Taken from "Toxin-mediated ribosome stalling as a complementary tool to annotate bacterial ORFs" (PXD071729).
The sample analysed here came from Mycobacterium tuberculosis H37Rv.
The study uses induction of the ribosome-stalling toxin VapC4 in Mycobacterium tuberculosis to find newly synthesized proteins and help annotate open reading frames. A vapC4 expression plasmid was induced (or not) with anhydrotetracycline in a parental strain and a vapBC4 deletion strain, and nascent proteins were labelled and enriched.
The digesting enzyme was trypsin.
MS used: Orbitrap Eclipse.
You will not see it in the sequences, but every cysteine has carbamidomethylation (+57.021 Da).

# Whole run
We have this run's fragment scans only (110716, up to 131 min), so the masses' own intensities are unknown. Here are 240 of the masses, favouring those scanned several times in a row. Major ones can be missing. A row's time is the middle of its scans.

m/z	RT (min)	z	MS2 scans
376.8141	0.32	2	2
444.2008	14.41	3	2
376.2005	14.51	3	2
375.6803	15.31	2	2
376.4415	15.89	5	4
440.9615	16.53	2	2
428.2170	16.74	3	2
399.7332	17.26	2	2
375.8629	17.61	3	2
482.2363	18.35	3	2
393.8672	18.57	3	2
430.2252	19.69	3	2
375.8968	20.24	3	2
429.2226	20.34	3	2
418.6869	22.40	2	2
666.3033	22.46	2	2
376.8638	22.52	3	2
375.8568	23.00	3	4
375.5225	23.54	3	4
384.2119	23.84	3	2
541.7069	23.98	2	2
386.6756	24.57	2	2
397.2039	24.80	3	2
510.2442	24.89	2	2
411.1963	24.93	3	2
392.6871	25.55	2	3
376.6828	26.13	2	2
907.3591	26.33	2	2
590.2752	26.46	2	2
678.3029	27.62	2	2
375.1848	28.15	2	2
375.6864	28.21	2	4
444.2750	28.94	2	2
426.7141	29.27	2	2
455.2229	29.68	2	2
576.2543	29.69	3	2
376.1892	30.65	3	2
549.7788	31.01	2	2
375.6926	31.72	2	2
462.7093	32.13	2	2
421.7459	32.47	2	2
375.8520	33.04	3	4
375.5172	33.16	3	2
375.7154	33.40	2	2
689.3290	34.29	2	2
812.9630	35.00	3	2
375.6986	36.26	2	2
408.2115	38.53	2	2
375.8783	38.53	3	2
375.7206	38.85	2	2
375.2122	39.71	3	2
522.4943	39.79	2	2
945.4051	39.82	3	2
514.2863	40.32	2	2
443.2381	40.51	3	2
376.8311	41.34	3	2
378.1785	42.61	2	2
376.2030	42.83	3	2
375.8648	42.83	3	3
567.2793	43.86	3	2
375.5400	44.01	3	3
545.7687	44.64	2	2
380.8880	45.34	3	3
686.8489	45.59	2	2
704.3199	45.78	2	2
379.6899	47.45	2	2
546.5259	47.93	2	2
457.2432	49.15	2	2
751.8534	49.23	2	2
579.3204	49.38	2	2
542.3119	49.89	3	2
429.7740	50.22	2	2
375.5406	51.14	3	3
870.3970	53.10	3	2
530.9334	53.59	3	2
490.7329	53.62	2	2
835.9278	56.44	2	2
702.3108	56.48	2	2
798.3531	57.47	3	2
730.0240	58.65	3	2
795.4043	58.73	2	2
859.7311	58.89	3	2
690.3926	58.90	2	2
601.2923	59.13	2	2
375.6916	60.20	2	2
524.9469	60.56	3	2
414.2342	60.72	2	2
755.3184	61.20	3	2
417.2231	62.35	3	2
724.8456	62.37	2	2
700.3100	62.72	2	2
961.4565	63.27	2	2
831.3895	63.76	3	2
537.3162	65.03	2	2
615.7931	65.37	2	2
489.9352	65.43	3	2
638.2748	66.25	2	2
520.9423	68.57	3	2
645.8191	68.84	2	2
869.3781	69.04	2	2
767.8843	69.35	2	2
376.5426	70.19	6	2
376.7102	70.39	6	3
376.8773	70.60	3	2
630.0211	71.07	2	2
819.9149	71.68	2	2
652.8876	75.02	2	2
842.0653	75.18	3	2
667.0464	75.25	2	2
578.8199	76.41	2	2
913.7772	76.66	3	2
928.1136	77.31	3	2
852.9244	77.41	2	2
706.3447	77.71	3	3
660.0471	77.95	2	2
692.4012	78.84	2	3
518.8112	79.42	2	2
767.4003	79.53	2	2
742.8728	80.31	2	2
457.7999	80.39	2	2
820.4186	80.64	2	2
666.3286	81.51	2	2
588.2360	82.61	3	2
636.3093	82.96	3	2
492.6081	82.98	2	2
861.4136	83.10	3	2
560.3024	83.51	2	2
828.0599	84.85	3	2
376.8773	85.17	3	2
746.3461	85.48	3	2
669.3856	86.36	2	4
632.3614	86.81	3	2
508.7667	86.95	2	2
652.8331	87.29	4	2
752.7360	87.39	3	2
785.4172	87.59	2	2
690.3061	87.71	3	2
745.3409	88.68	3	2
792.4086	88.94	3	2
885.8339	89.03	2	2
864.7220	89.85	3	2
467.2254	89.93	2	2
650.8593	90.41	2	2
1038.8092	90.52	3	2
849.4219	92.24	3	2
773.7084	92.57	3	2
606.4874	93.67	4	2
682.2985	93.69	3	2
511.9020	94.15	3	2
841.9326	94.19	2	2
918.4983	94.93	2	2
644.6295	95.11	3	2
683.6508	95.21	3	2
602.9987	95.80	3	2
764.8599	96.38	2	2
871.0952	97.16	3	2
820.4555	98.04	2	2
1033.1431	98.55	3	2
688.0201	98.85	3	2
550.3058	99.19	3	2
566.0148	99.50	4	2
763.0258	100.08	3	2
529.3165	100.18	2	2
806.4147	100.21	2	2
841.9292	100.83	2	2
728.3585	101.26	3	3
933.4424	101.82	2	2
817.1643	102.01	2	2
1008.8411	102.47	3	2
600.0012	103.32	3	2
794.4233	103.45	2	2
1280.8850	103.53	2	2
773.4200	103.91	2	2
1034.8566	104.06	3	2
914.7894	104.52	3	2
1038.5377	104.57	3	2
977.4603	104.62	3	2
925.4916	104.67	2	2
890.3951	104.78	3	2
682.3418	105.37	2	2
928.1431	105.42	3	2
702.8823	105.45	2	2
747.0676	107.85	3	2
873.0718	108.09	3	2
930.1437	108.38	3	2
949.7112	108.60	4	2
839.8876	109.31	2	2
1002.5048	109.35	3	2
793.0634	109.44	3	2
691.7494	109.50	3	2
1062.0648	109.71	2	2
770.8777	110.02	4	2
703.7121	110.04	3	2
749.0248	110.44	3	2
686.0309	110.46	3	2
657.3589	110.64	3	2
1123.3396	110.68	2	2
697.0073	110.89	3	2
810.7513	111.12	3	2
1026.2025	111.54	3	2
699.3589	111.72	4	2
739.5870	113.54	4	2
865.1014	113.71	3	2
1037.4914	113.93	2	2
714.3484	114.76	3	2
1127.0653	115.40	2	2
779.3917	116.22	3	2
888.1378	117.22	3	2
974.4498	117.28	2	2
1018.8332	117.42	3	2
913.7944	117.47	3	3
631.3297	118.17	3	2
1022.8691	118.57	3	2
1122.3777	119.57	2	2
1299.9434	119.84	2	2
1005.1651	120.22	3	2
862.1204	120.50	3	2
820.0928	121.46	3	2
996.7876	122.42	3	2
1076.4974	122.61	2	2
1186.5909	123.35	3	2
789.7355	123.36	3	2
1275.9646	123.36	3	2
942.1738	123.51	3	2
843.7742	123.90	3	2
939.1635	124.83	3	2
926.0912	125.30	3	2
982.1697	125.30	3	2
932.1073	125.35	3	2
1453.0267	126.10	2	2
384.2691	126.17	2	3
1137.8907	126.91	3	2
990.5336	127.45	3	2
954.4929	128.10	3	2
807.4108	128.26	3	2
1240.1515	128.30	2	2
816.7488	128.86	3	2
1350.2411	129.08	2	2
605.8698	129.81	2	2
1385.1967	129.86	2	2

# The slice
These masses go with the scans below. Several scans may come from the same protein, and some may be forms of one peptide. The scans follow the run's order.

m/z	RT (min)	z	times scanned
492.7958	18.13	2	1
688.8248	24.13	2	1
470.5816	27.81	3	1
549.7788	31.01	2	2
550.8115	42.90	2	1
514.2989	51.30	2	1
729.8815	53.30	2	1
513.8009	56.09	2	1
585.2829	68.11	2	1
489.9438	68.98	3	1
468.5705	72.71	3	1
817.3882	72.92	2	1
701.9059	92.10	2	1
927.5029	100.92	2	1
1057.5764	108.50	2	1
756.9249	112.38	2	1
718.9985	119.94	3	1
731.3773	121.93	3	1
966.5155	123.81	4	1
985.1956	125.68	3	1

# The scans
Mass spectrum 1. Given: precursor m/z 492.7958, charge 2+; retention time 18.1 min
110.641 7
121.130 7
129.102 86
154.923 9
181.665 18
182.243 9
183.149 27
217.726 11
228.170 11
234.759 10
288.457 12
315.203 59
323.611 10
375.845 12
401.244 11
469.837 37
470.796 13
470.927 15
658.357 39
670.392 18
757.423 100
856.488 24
Fragment annotation:
- y1-H2O, 129.102
- b2, 228.170
- y3, 315.203
- y7, 658.357
- b7, 670.392
- y8, 757.423
- y9, 856.488
First choice: KVVSQGAPAK (prob. 90%)

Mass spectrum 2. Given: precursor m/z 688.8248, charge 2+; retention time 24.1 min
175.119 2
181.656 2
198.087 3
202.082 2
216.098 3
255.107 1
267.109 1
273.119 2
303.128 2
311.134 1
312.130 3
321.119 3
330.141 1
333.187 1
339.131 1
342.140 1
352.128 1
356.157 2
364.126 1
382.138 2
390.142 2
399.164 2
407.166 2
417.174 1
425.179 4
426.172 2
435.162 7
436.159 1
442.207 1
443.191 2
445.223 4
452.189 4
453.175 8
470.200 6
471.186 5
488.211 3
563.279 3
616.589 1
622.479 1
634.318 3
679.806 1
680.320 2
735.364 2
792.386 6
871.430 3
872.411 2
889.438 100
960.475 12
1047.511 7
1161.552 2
Fragment annotation:
- y1, 175.119
- b3-H2O, 198.087
- NS internal, 202.082
- b3, 216.098
- GTN internal, 273.119
- TNS internal, 303.128
- b4-H2O, 312.130
- b4, 330.141
- y3, 333.187
- b5-H2O, 399.164
- b5, 417.174
- y9^2, 445.223
- b6-H2O, 470.200
- b6-NH3, 471.186
- b6, 488.211
- y5, 563.279
- y6, 634.318
- y7, 735.364
- y8, 792.386
- y9-H2O, 871.430
- y9-NH3, 872.411
- y9, 889.438
- y10, 960.475
- y11, 1047.511
- y12, 1161.552
First choice: GGTNSAPGTATESAR (prob. 99%)

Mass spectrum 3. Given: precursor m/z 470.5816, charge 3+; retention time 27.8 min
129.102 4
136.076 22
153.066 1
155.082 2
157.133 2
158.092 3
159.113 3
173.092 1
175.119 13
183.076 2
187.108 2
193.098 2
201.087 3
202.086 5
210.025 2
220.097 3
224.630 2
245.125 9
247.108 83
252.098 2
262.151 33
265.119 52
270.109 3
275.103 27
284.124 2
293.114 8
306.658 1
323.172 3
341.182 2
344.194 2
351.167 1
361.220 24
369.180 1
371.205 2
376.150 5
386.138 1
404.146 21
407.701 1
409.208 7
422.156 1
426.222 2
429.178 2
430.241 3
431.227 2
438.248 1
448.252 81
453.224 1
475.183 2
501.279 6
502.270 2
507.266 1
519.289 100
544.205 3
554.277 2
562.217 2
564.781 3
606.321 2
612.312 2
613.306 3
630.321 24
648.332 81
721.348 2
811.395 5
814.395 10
Fragment annotation:
- imm Y, 136.076
- a2, 157.133
- y1-NH3, 158.092
- y1, 175.119
- y7^2, 407.701
- y11^3, 409.208
- y4, 426.222
- y9^2, 507.266
- y5, 554.277
- y10^2, 564.781
- y11^2, 613.306
- y7, 814.395
First choice: LAPDAKPYQGGHR (prob. 90%)
Likely interfering peptide: EYEASVSR (2+), giving y2 262.151, b2 293.114, y3 361.220, b3 422.156, y4 448.252, y5 519.289, y6 648.332, y7 811.395

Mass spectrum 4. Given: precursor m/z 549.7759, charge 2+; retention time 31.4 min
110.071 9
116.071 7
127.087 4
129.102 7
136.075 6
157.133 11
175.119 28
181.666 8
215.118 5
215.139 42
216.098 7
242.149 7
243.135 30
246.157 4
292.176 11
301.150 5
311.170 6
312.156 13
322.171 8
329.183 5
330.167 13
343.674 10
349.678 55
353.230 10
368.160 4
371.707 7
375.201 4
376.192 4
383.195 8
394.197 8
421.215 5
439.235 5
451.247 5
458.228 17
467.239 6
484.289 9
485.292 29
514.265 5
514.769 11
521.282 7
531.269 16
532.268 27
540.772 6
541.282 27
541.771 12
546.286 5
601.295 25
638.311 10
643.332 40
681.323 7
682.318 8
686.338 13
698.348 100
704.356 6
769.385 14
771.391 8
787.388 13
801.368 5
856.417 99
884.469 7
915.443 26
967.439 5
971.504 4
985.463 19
Fragment annotation:
- y1, 175.119
- a2, 215.139
- b2, 243.135
- y5^2, 301.150
- b3-H2O, 312.156
- b3, 330.167
- y6^2, 349.678
- y3, 375.201
- y7-H2O^2, 376.192
- b4-H2O, 383.195
- parent-H2O^2, 540.772
- y5, 601.295
- y6-NH3, 681.323
- y6, 698.348
- y7, 769.385
- y8, 856.417
- y9, 985.463
First choice: IESAPPEAER (prob. 99%)
Likely interfering peptide: QSLQPHYAR (2+), giving b2 216.098, y2 246.157, b3 329.183, y5 643.332, y6 771.391, y8 971.504

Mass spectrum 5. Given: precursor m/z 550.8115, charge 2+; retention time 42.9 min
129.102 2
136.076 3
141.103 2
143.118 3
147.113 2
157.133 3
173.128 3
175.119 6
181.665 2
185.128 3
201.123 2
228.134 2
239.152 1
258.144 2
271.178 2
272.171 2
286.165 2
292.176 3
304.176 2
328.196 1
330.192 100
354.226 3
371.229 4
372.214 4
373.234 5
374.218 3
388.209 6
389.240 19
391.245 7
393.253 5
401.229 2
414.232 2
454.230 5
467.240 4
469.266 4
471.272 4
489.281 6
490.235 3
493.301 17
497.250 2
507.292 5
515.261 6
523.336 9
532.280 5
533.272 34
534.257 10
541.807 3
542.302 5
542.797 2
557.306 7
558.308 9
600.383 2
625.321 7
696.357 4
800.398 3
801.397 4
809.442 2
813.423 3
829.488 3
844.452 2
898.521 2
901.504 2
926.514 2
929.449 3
Fragment annotation:
- y1, 175.119
- y2-NH3, 271.178
- y3-NH3, 328.196
- y9^2, 493.301
- parent-H2O^2, 541.807
- parent-NH3^2, 542.302
- y6, 600.383
- b8, 813.423
- y8, 829.488
- b9, 926.514
First choice: DRTQAIAGLR (prob. 90%)

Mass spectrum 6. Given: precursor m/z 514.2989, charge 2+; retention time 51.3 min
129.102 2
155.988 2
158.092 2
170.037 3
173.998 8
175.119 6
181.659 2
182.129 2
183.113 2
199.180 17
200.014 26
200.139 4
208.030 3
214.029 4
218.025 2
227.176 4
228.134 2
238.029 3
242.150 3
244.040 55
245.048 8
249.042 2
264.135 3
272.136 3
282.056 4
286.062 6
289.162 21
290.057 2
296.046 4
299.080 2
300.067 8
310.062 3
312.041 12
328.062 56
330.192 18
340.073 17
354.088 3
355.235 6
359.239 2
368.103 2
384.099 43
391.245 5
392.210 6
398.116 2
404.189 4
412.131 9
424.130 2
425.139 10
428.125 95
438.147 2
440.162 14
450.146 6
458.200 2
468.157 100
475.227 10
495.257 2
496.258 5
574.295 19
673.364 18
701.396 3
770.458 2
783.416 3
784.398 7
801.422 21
Fragment annotation:
- y1-NH3, 158.092
- y1, 175.119
- a2, 199.180
- b2, 227.176
- y2-NH3, 272.136
- y2, 289.162
- b3, 355.235
- y7-H2O^2, 392.210
- y3, 404.189
- y4-NH3, 458.200
- y4, 475.227
- y5, 574.295
- y6, 673.364
- y7-H2O, 783.416
- y7-NH3, 784.398
- y7, 801.422
First choice: LIQVVADNR (prob. 99%)

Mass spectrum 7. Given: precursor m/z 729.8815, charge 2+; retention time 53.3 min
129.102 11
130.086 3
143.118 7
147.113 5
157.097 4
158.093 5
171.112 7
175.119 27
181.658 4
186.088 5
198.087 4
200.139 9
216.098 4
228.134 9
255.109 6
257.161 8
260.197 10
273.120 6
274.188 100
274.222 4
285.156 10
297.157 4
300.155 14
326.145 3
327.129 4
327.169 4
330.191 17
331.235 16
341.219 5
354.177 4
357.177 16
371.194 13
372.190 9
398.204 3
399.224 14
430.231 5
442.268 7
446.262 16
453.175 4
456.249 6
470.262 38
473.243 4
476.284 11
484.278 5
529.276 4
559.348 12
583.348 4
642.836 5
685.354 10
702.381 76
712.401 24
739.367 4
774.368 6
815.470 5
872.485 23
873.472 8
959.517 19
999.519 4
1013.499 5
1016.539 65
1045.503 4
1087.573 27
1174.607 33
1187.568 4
Fragment annotation:
- a2, 129.102
- GI-CO internal, 143.118
- b2, 157.097
- y1-NH3, 158.093
- GI internal, 171.112
- y1, 175.119
- GQ internal, 186.088
- QS-H2O internal, 198.087
- QS internal, 216.098
- GQS-H2O internal, 255.109
- a3, 257.161
- GQS internal, 273.120
- b3, 285.156
- b4-H2O, 354.177
- b4, 372.190
- y4, 476.284
- y13-H2O^2, 642.836
- y6-NH3, 685.354
- y6, 702.381
- b9-H2O, 739.367
- y7, 815.470
- y8, 872.485
- y9, 959.517
- y10-NH3, 999.519
- y10, 1016.539
- y11, 1087.573
- y12, 1174.607
First choice: VGQSAGSGIPESTLR (prob. 99%)

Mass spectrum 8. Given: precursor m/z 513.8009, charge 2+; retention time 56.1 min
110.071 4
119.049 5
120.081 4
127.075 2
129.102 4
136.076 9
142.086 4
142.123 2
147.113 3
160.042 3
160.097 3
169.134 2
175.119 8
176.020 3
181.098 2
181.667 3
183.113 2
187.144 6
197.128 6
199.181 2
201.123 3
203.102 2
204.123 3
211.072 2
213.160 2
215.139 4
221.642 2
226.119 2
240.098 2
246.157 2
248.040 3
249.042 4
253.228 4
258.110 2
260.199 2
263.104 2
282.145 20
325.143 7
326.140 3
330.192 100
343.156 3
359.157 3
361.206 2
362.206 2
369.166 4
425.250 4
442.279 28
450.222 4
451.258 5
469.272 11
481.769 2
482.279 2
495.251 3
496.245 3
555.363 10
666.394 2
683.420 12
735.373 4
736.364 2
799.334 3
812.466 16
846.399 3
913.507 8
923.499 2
Fragment annotation:
- y1, 175.119
- a2, 187.144
- b2-H2O, 197.128
- b2, 215.139
- y4^2, 221.642
- y2, 246.157
- TEQ internal, 359.157
- y4-NH3, 425.250
- y4, 442.279
- y5, 555.363
- y6-NH3, 666.394
- y6, 683.420
- y7, 812.466
- y8, 913.507
First choice: LTEQLPVAR (prob. 99%)

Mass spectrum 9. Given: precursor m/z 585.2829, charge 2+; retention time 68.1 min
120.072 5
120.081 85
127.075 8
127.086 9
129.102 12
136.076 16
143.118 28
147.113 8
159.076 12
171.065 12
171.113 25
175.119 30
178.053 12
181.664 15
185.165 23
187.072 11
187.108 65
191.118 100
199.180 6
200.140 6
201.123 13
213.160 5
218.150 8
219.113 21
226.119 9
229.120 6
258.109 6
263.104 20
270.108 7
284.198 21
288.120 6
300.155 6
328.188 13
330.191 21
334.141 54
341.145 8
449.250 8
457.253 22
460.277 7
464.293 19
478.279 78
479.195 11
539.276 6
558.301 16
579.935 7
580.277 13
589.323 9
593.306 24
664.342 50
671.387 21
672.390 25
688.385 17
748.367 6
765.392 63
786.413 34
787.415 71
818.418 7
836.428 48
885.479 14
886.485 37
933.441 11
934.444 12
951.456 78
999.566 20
Fragment annotation:
- imm F, 120.081
- DA-CO internal, 159.076
- y1, 175.119
- DA internal, 187.072
- a2, 191.118
- b2, 219.113
- FD internal, 263.104
- DAT-H2O internal, 270.108
- DAT internal, 288.120
- b3, 334.141
- y4, 478.279
- y5, 593.306
- y6, 664.342
- y7-NH3, 748.367
- y7, 765.392
- y8-H2O, 818.418
- y8, 836.428
- y9-H2O, 933.441
- y9-H2O 13C, 934.444
- y9, 951.456
First choice: AFDATADGFVR (prob. 99%)
Likely interfering peptide: AVLVDITPQGR (2+), giving b2 171.113, b3 284.198, y4 457.253, y5 558.301, y6 671.387, y7 786.413, y8 885.479

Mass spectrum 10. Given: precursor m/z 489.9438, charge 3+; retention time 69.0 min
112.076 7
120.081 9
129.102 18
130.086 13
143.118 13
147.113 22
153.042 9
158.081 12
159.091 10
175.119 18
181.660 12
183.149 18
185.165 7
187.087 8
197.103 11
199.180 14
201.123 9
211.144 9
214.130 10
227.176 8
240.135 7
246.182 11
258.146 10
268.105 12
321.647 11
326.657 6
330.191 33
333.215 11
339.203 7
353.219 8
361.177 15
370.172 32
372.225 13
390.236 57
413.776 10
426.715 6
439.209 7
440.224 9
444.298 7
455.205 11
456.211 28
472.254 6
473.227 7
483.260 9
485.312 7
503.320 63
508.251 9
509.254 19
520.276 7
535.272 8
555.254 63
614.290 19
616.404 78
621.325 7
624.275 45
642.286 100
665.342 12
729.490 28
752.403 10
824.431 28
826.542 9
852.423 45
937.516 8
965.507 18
Fragment annotation:
- y1-H2O, 129.102
- y1-NH3, 130.086
- y1, 147.113
- PL-CO internal, 183.149
- b2-NH3, 197.103
- LL-CO internal, 199.180
- PL internal, 211.144
- b2, 214.130
- LL internal, 227.176
- IGS-H2O internal, 240.135
- y2, 246.182
- IGS internal, 258.146
- b6^2, 321.647
- y3, 333.215
- b7^2, 370.172
- y4-H2O, 372.225
- y4, 390.236
- y8^2, 413.776
- b8^2, 426.715
- b4, 440.224
- b9^2, 483.260
- y5-H2O, 485.312
- y5, 503.320
- b5, 555.254
- a6, 614.290
- y6, 616.404
- b6-H2O, 624.275
- b6, 642.286
- y7, 729.490
- a8, 824.431
- y8, 826.542
- b8, 852.423
- a9, 937.516
- b9, 965.507
First choice: GRPEDSPLLIGSVK (prob. 99%)

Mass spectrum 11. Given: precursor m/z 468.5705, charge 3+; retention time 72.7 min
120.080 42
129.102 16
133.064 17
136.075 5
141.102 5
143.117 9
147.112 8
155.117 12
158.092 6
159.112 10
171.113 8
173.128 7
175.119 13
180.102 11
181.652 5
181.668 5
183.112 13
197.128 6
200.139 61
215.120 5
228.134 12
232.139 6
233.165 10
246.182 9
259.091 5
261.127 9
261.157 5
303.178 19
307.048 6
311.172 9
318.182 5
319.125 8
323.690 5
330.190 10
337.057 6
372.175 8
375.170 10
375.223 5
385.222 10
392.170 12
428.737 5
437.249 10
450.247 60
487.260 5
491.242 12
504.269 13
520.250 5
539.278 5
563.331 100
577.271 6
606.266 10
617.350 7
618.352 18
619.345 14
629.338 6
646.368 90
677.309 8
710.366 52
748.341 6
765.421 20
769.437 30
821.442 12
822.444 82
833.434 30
Fragment annotation:
- a2, 129.102
- y1-NH3, 158.092
- y1, 175.119
- y3, 392.170
- y4, 491.242
- b6-H2O, 539.278
- y5, 606.266
- y6, 677.309
- y7, 748.341
First choice: GVTVEAVAADVGCR (prob. 90%)
Likely interfering peptide: NLM[Oxidation]LFAGR (2+), giving b2 228.134, y2 232.139, y3 303.178, b3 375.170, y4 450.247, y5 563.331, y6 710.366

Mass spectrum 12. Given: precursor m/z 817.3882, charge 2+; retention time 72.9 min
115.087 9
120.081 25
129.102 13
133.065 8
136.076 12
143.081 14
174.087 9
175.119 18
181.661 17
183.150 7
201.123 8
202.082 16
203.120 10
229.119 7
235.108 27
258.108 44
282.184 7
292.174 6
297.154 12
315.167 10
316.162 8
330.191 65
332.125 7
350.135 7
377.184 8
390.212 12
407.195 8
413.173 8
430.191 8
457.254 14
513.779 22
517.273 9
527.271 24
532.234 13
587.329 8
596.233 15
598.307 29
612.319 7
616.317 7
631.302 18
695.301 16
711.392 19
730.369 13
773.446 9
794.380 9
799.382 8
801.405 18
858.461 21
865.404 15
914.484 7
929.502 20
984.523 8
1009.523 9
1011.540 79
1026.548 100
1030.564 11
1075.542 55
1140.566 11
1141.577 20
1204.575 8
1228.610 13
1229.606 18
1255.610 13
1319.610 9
Fragment annotation:
- a2, 174.087
- y1, 175.119
- b2, 202.082
- b3-H2O, 297.154
- b3, 315.167
- b4-NH3, 413.173
- b4, 430.191
- y5-CH4SO, 532.234
- y5, 596.233
- y6-CH4SO, 631.302
- y6, 695.301
- y7-CH4SO, 730.369
- y8-CH4SO, 801.405
- y8, 865.404
- y9-CH4SO, 914.484
- y10-CH4SO, 1011.540
- y10, 1075.542
- y11, 1204.575
- y12-CH4SO, 1255.610
- y12, 1319.610
First choice: NSLDEPIAVVGM[Oxidation]GCR (prob. 99%)

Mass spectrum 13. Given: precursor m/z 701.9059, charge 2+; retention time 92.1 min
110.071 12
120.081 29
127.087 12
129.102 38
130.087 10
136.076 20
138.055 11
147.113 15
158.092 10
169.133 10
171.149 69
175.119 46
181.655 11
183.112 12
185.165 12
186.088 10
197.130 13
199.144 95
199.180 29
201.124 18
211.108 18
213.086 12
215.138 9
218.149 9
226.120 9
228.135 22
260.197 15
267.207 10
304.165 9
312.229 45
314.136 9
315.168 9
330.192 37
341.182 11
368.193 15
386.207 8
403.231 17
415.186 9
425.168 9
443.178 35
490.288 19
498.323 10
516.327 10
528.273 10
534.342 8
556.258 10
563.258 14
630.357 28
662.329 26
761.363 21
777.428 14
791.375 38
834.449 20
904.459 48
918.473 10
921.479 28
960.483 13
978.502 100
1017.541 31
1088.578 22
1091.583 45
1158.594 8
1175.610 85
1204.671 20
Fragment annotation:
- imm F, 120.081
- y1-H2O, 129.102
- y1-NH3, 130.087
- y1, 147.113
- NA-CO internal, 158.092
- a2, 171.149
- NA internal, 186.088
- b2, 199.144
- y2-NH3, 201.124
- y2, 218.149
- b3, 312.229
- y4-NH3, 386.207
- y4, 403.231
- y7, 630.357
- y8, 777.428
- y9, 834.449
- y10-NH3, 904.459
- y10, 921.479
- y11-H2O, 960.483
- y11, 978.502
- y12, 1091.583
- y13, 1204.671
First choice: VVIIGSGFGGLNAAK (prob. 99%)
Likely interfering peptide: VQSALLEVMQER (2+), giving y1 175.119, b2 228.135, b3 315.168, y4 563.258, y5 662.329, y6 791.375, y8 1017.541, y9 1088.578, y10 1175.610

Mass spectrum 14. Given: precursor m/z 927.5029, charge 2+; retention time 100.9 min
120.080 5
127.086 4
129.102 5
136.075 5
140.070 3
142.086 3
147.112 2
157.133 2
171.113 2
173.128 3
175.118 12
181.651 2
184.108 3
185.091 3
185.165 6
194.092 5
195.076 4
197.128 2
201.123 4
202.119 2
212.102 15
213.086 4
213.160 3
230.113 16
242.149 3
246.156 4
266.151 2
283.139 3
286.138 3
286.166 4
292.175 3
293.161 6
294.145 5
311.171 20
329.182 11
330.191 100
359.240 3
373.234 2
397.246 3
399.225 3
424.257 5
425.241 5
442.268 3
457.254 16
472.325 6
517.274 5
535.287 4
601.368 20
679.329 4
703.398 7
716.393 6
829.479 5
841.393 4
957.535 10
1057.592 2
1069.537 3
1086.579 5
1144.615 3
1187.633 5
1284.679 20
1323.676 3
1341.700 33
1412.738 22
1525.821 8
Fragment annotation:
- TV-CO internal, 173.128
- y1, 175.118
- VI-CO internal, 185.165
- TV internal, 201.123
- a2, 202.119
- b2-H2O, 212.102
- b2-NH3, 213.086
- VI internal, 213.160
- b2, 230.113
- QI internal, 242.149
- y2, 246.156
- b3-H2O, 311.171
- b3, 329.182
- y3, 359.240
- b4-H2O, 424.257
- b4-NH3, 425.241
- b4, 442.268
- y4, 472.325
- y5, 601.368
- y6, 716.393
- y7, 829.479
- y8, 957.535
- y9, 1086.579
- y10, 1187.633
- y11, 1284.679
- y12, 1341.700
- y13, 1412.738
- y14, 1525.821
First choice: QTVIAGPTEQIDELIAR (prob. 99%)

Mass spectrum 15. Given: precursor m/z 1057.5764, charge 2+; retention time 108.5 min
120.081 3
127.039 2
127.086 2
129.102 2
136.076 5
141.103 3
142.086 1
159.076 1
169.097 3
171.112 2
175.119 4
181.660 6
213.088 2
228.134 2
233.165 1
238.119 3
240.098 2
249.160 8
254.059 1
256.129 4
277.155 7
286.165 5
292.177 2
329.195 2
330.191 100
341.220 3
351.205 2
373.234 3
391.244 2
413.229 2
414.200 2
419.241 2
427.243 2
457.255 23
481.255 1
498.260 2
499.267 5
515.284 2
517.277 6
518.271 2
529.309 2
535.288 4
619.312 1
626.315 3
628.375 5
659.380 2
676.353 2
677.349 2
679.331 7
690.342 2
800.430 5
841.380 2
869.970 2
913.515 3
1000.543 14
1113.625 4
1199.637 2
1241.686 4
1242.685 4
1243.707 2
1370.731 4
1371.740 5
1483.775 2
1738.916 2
Fragment annotation:
- imm Y, 136.076
- y1, 175.119
- PAS-H2O internal, 238.119
- a2, 249.160
- PAS internal, 256.129
- b2, 277.155
- y3, 329.195
- PASIE internal, 498.260
- y5, 529.309
- PASIEQ internal, 626.315
- y6, 628.375
- y13-NH3^2, 677.349
- y8, 800.430
- y17^2, 869.970
- y9, 913.515
- y10, 1000.543
- y11, 1113.625
- y12, 1241.686
- y12 13C, 1242.685
- y13, 1370.731
- b13, 1371.740
- y17, 1738.916
First choice: LYVPASIEQISLGDVVTGPR (prob. 99%)

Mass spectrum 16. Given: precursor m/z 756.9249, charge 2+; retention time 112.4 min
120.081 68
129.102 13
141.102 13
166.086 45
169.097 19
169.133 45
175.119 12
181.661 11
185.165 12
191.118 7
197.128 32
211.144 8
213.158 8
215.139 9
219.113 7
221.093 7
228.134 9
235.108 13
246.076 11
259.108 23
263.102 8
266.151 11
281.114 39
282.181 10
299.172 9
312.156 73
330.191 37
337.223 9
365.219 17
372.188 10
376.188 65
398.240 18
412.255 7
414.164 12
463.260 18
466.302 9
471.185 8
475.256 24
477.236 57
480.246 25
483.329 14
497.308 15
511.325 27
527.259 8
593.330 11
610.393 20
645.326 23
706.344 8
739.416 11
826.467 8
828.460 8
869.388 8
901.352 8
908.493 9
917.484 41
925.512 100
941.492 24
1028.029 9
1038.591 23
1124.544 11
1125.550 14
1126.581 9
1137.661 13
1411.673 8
Fragment annotation:
- imm F, 120.081
- y1, 175.119
- b2-H2O, 259.108
- b3, 376.188
- y8^2, 463.260
- b4, 475.256
- y7, 828.460
- y8-NH3, 908.493
- y8, 925.512
- y9, 1038.591
- y10, 1137.661
First choice: [Acetyl]-SFVVLPPEINSLR (prob. 90%)
Likely interfering peptide: LGIGAVVTDDPSNDGVLPAPVDF (3+), giving y1 166.086, y2 281.114, b5 412.255, y4 477.236, b6 511.325, b7 610.393, y6 645.326, b9 826.467, b10 941.492, b15 1411.673

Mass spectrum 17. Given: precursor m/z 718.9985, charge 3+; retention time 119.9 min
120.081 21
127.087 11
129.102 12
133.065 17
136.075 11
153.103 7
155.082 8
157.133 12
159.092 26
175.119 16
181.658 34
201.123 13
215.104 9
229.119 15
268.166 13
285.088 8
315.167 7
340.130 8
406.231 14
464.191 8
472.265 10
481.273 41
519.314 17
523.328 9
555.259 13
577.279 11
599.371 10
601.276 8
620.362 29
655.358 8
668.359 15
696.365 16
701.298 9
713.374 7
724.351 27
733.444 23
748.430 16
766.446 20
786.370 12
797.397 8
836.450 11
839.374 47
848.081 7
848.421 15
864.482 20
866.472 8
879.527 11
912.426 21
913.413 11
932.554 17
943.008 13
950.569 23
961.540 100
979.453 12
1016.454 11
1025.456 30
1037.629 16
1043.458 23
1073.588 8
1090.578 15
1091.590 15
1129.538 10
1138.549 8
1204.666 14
Fragment annotation:
- imm F, 120.081
- imm W, 159.092
- y1, 175.119
- GGIS internal, 315.167
- y3, 464.191
- y4, 577.279
- y5, 724.351
- y6, 839.374
- b10, 1016.454
- y7, 1025.456
- b11, 1129.538
- y8, 1138.549
First choice: FPGGISCPEALWDFLCER as its M+1 isotope (prob. 90%)

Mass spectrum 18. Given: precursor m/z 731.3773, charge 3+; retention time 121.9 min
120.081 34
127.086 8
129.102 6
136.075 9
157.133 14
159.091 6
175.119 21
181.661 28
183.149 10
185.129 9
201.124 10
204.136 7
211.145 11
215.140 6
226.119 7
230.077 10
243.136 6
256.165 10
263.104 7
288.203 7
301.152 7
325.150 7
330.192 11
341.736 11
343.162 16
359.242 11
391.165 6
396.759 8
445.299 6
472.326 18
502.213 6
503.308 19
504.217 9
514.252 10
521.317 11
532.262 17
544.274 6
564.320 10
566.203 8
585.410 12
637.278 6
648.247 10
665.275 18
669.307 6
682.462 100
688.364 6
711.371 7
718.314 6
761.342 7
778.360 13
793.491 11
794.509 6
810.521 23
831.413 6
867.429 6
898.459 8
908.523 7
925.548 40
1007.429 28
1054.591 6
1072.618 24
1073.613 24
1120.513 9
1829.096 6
Fragment annotation:
- imm F, 120.081
- imm Y, 136.075
- LA-CO internal, 157.133
- y1, 175.119
- PL-CO internal, 183.149
- LA internal, 185.129
- PL internal, 211.145
- QP internal, 226.119
- ND internal, 230.077
- FD internal, 263.104
- y2, 288.203
- y6^2, 341.736
- IND internal, 343.162
- y3, 359.242
- FDQ internal, 391.165
- y4, 472.326
- b5, 566.203
- y5, 585.410
- a6, 637.278
- b6-NH3, 648.247
- b6, 665.275
- y6, 682.462
- b7, 778.360
- y7-NH3, 793.491
- y7, 810.521
- y8-NH3, 908.523
- y8, 925.548
- b9, 1007.429
- y9, 1072.618
- y9 13C, 1073.613
- b10, 1120.513
First choice: YAGCNVINDLFDQPLLALR (prob. 99%)

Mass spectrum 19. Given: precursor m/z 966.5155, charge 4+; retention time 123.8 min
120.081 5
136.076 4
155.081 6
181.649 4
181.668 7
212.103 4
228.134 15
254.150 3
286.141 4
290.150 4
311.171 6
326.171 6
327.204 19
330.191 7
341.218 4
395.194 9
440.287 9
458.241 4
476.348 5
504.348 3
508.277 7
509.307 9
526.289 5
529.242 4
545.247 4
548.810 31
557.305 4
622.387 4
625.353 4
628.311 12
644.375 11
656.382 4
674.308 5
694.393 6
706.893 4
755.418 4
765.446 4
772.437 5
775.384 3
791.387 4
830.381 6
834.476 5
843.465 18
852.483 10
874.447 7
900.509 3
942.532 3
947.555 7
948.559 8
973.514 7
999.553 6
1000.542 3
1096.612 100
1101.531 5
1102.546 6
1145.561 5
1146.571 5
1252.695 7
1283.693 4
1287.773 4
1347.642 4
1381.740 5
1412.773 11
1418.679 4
Fragment annotation:
- imm F, 120.081
- imm Y, 136.076
- PG internal, 155.081
- PN internal, 212.103
- b2, 228.134
- GVP internal, 254.150
- VEG internal, 286.141
- PNV internal, 311.171
- LPD internal, 326.171
- b3, 327.204
- QVL internal, 341.218
- b4, 440.287
- PNVF internal, 458.241
- PDLSI internal, 526.289
- PGYPN internal, 529.242
- y12^2, 548.810
- PNVFV internal, 557.305
- PGYPNV internal, 628.311
- y7, 644.375
- y8-NH3, 755.418
- b7, 765.446
- y8, 772.437
- b8-H2O, 834.476
- y9, 843.465
- b8, 852.483
- y10, 942.532
- b9-H2O, 947.555
- b9-NH3, 948.559
- y11, 999.553
- y12, 1096.612
- y14, 1252.695
- y15, 1381.740
First choice: VQVLPDLSIPGYPNVFVVGDMAAVEGVPGVAQGAIQGAK (prob. 90%)

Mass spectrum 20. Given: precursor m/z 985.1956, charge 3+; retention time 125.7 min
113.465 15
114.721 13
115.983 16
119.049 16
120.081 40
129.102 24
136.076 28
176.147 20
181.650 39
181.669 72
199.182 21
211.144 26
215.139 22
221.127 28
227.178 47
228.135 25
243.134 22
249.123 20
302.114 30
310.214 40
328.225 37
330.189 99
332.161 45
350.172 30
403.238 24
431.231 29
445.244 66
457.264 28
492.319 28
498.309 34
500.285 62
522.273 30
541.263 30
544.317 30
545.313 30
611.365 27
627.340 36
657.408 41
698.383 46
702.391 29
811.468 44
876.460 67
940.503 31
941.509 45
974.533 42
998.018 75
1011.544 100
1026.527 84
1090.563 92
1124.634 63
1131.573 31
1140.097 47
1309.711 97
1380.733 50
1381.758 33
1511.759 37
Fragment annotation:
- imm F, 120.081
- y1-H2O, 129.102
- a2, 199.182
- LT internal, 215.139
- TF-CO internal, 221.127
- b2, 227.178
- VGA internal, 228.135
- EL internal, 243.134
- TF internal, 249.123
- b3-H2O, 310.214
- b3, 328.225
- TFT-H2O internal, 332.161
- TFT internal, 350.172
- y4, 498.309
- y5, 627.340
- b6-H2O, 657.408
- y6, 698.383
- y7, 811.468
- y8, 940.503
- y19^2, 998.018
- y9, 1011.544
- y20^2, 1026.527
- y22^2, 1090.563
- y10, 1124.634
- y23-NH3^2, 1131.573
- y23^2, 1140.097
- y12, 1309.711
- y13, 1380.733
- y14, 1511.759
First choice: LLTFTVVGAGPTGVEMAGQIAELAEHTLK (prob. 99%)

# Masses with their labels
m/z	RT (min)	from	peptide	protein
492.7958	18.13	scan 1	KVVSQGAPAK	Rv1812c (or a close relative)
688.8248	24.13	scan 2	GGTNSAPGTATESAR	PPE52
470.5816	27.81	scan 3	LAPDAKPYQGGHR	ppsA
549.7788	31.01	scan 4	IESAPPEAER	ppsA
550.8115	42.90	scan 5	DRTQAIAGLR	ppsA
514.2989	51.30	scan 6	LIQVVADNR	ppsA
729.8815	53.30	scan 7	VGQSAGSGIPESTLR	PPE52
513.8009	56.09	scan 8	LTEQLPVAR	Rv1812c (or a close relative)
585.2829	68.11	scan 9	AFDATADGFVR	ppsA
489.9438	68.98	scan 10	GRPEDSPLLIGSVK	ppsA
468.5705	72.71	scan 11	GVTVEAVAADVGCR	ppsA
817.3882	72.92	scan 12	NSLDEPIAVVGM[Oxidation]GCR	ppsA
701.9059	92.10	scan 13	VVIIGSGFGGLNAAK	ndh (or a close relative)
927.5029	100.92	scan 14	QTVIAGPTEQIDELIAR	ppsA (or a close relative)
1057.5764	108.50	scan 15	LYVPASIEQISLGDVVTGPR	ppsA
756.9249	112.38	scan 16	[Acetyl]-SFVVLPPEINSLR	PPE52
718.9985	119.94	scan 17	FPGGISCPEALWDFLCER as its M+1 isotope	ppsA
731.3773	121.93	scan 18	YAGCNVINDLFDQPLLALR	Rv1812c (or a close relative)
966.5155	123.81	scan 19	VQVLPDLSIPGYPNVFVVGDMAAVEGVPGVAQGAIQGAK	ndh
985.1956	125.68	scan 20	LLTFTVVGAGPTGVEMAGQIAELAEHTLK	ndh

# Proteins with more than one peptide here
- Scans 1, 8 and 18: 3 peptides of NADH dehydrogenase-like protein Rv1812c (Rv1812c, P9WJJ1). These scans cover residues 257-265, 315-333 and 357-366 of its 400 residues. Each could also come from a close relative.
- Scans 2, 7 and 16: 3 peptides of PPE family protein PPE52 (PPE52, I6X6H8). These scans cover residues 2-14, 291-305 and 351-365 of its 409 residues.
- Scans 3, 4, 5, 6, 9, 10, 11, 12, 14, 15 and 17: 11 peptides of Phenolphthiocerol/phthiocerol polyketide synthase subunit A (ppsA, P9WQE7). These scans cover residues 98-130, 326-336, 430-443, 599-608, 788-804, 1016-1028, 1072-1080, 1202-1221, 1555-1568 and 1865-1874 of its 1876 residues. 1 of the peptides could also come from a close relative.
- Scans 13, 19 and 20: 3 peptides of Type II NADH:quinone oxidoreductase Ndh (ndh, P95160). These scans cover residues 17-31, 170-198 and 303-341 of its 463 residues. 1 of the peptides could also come from a close relative.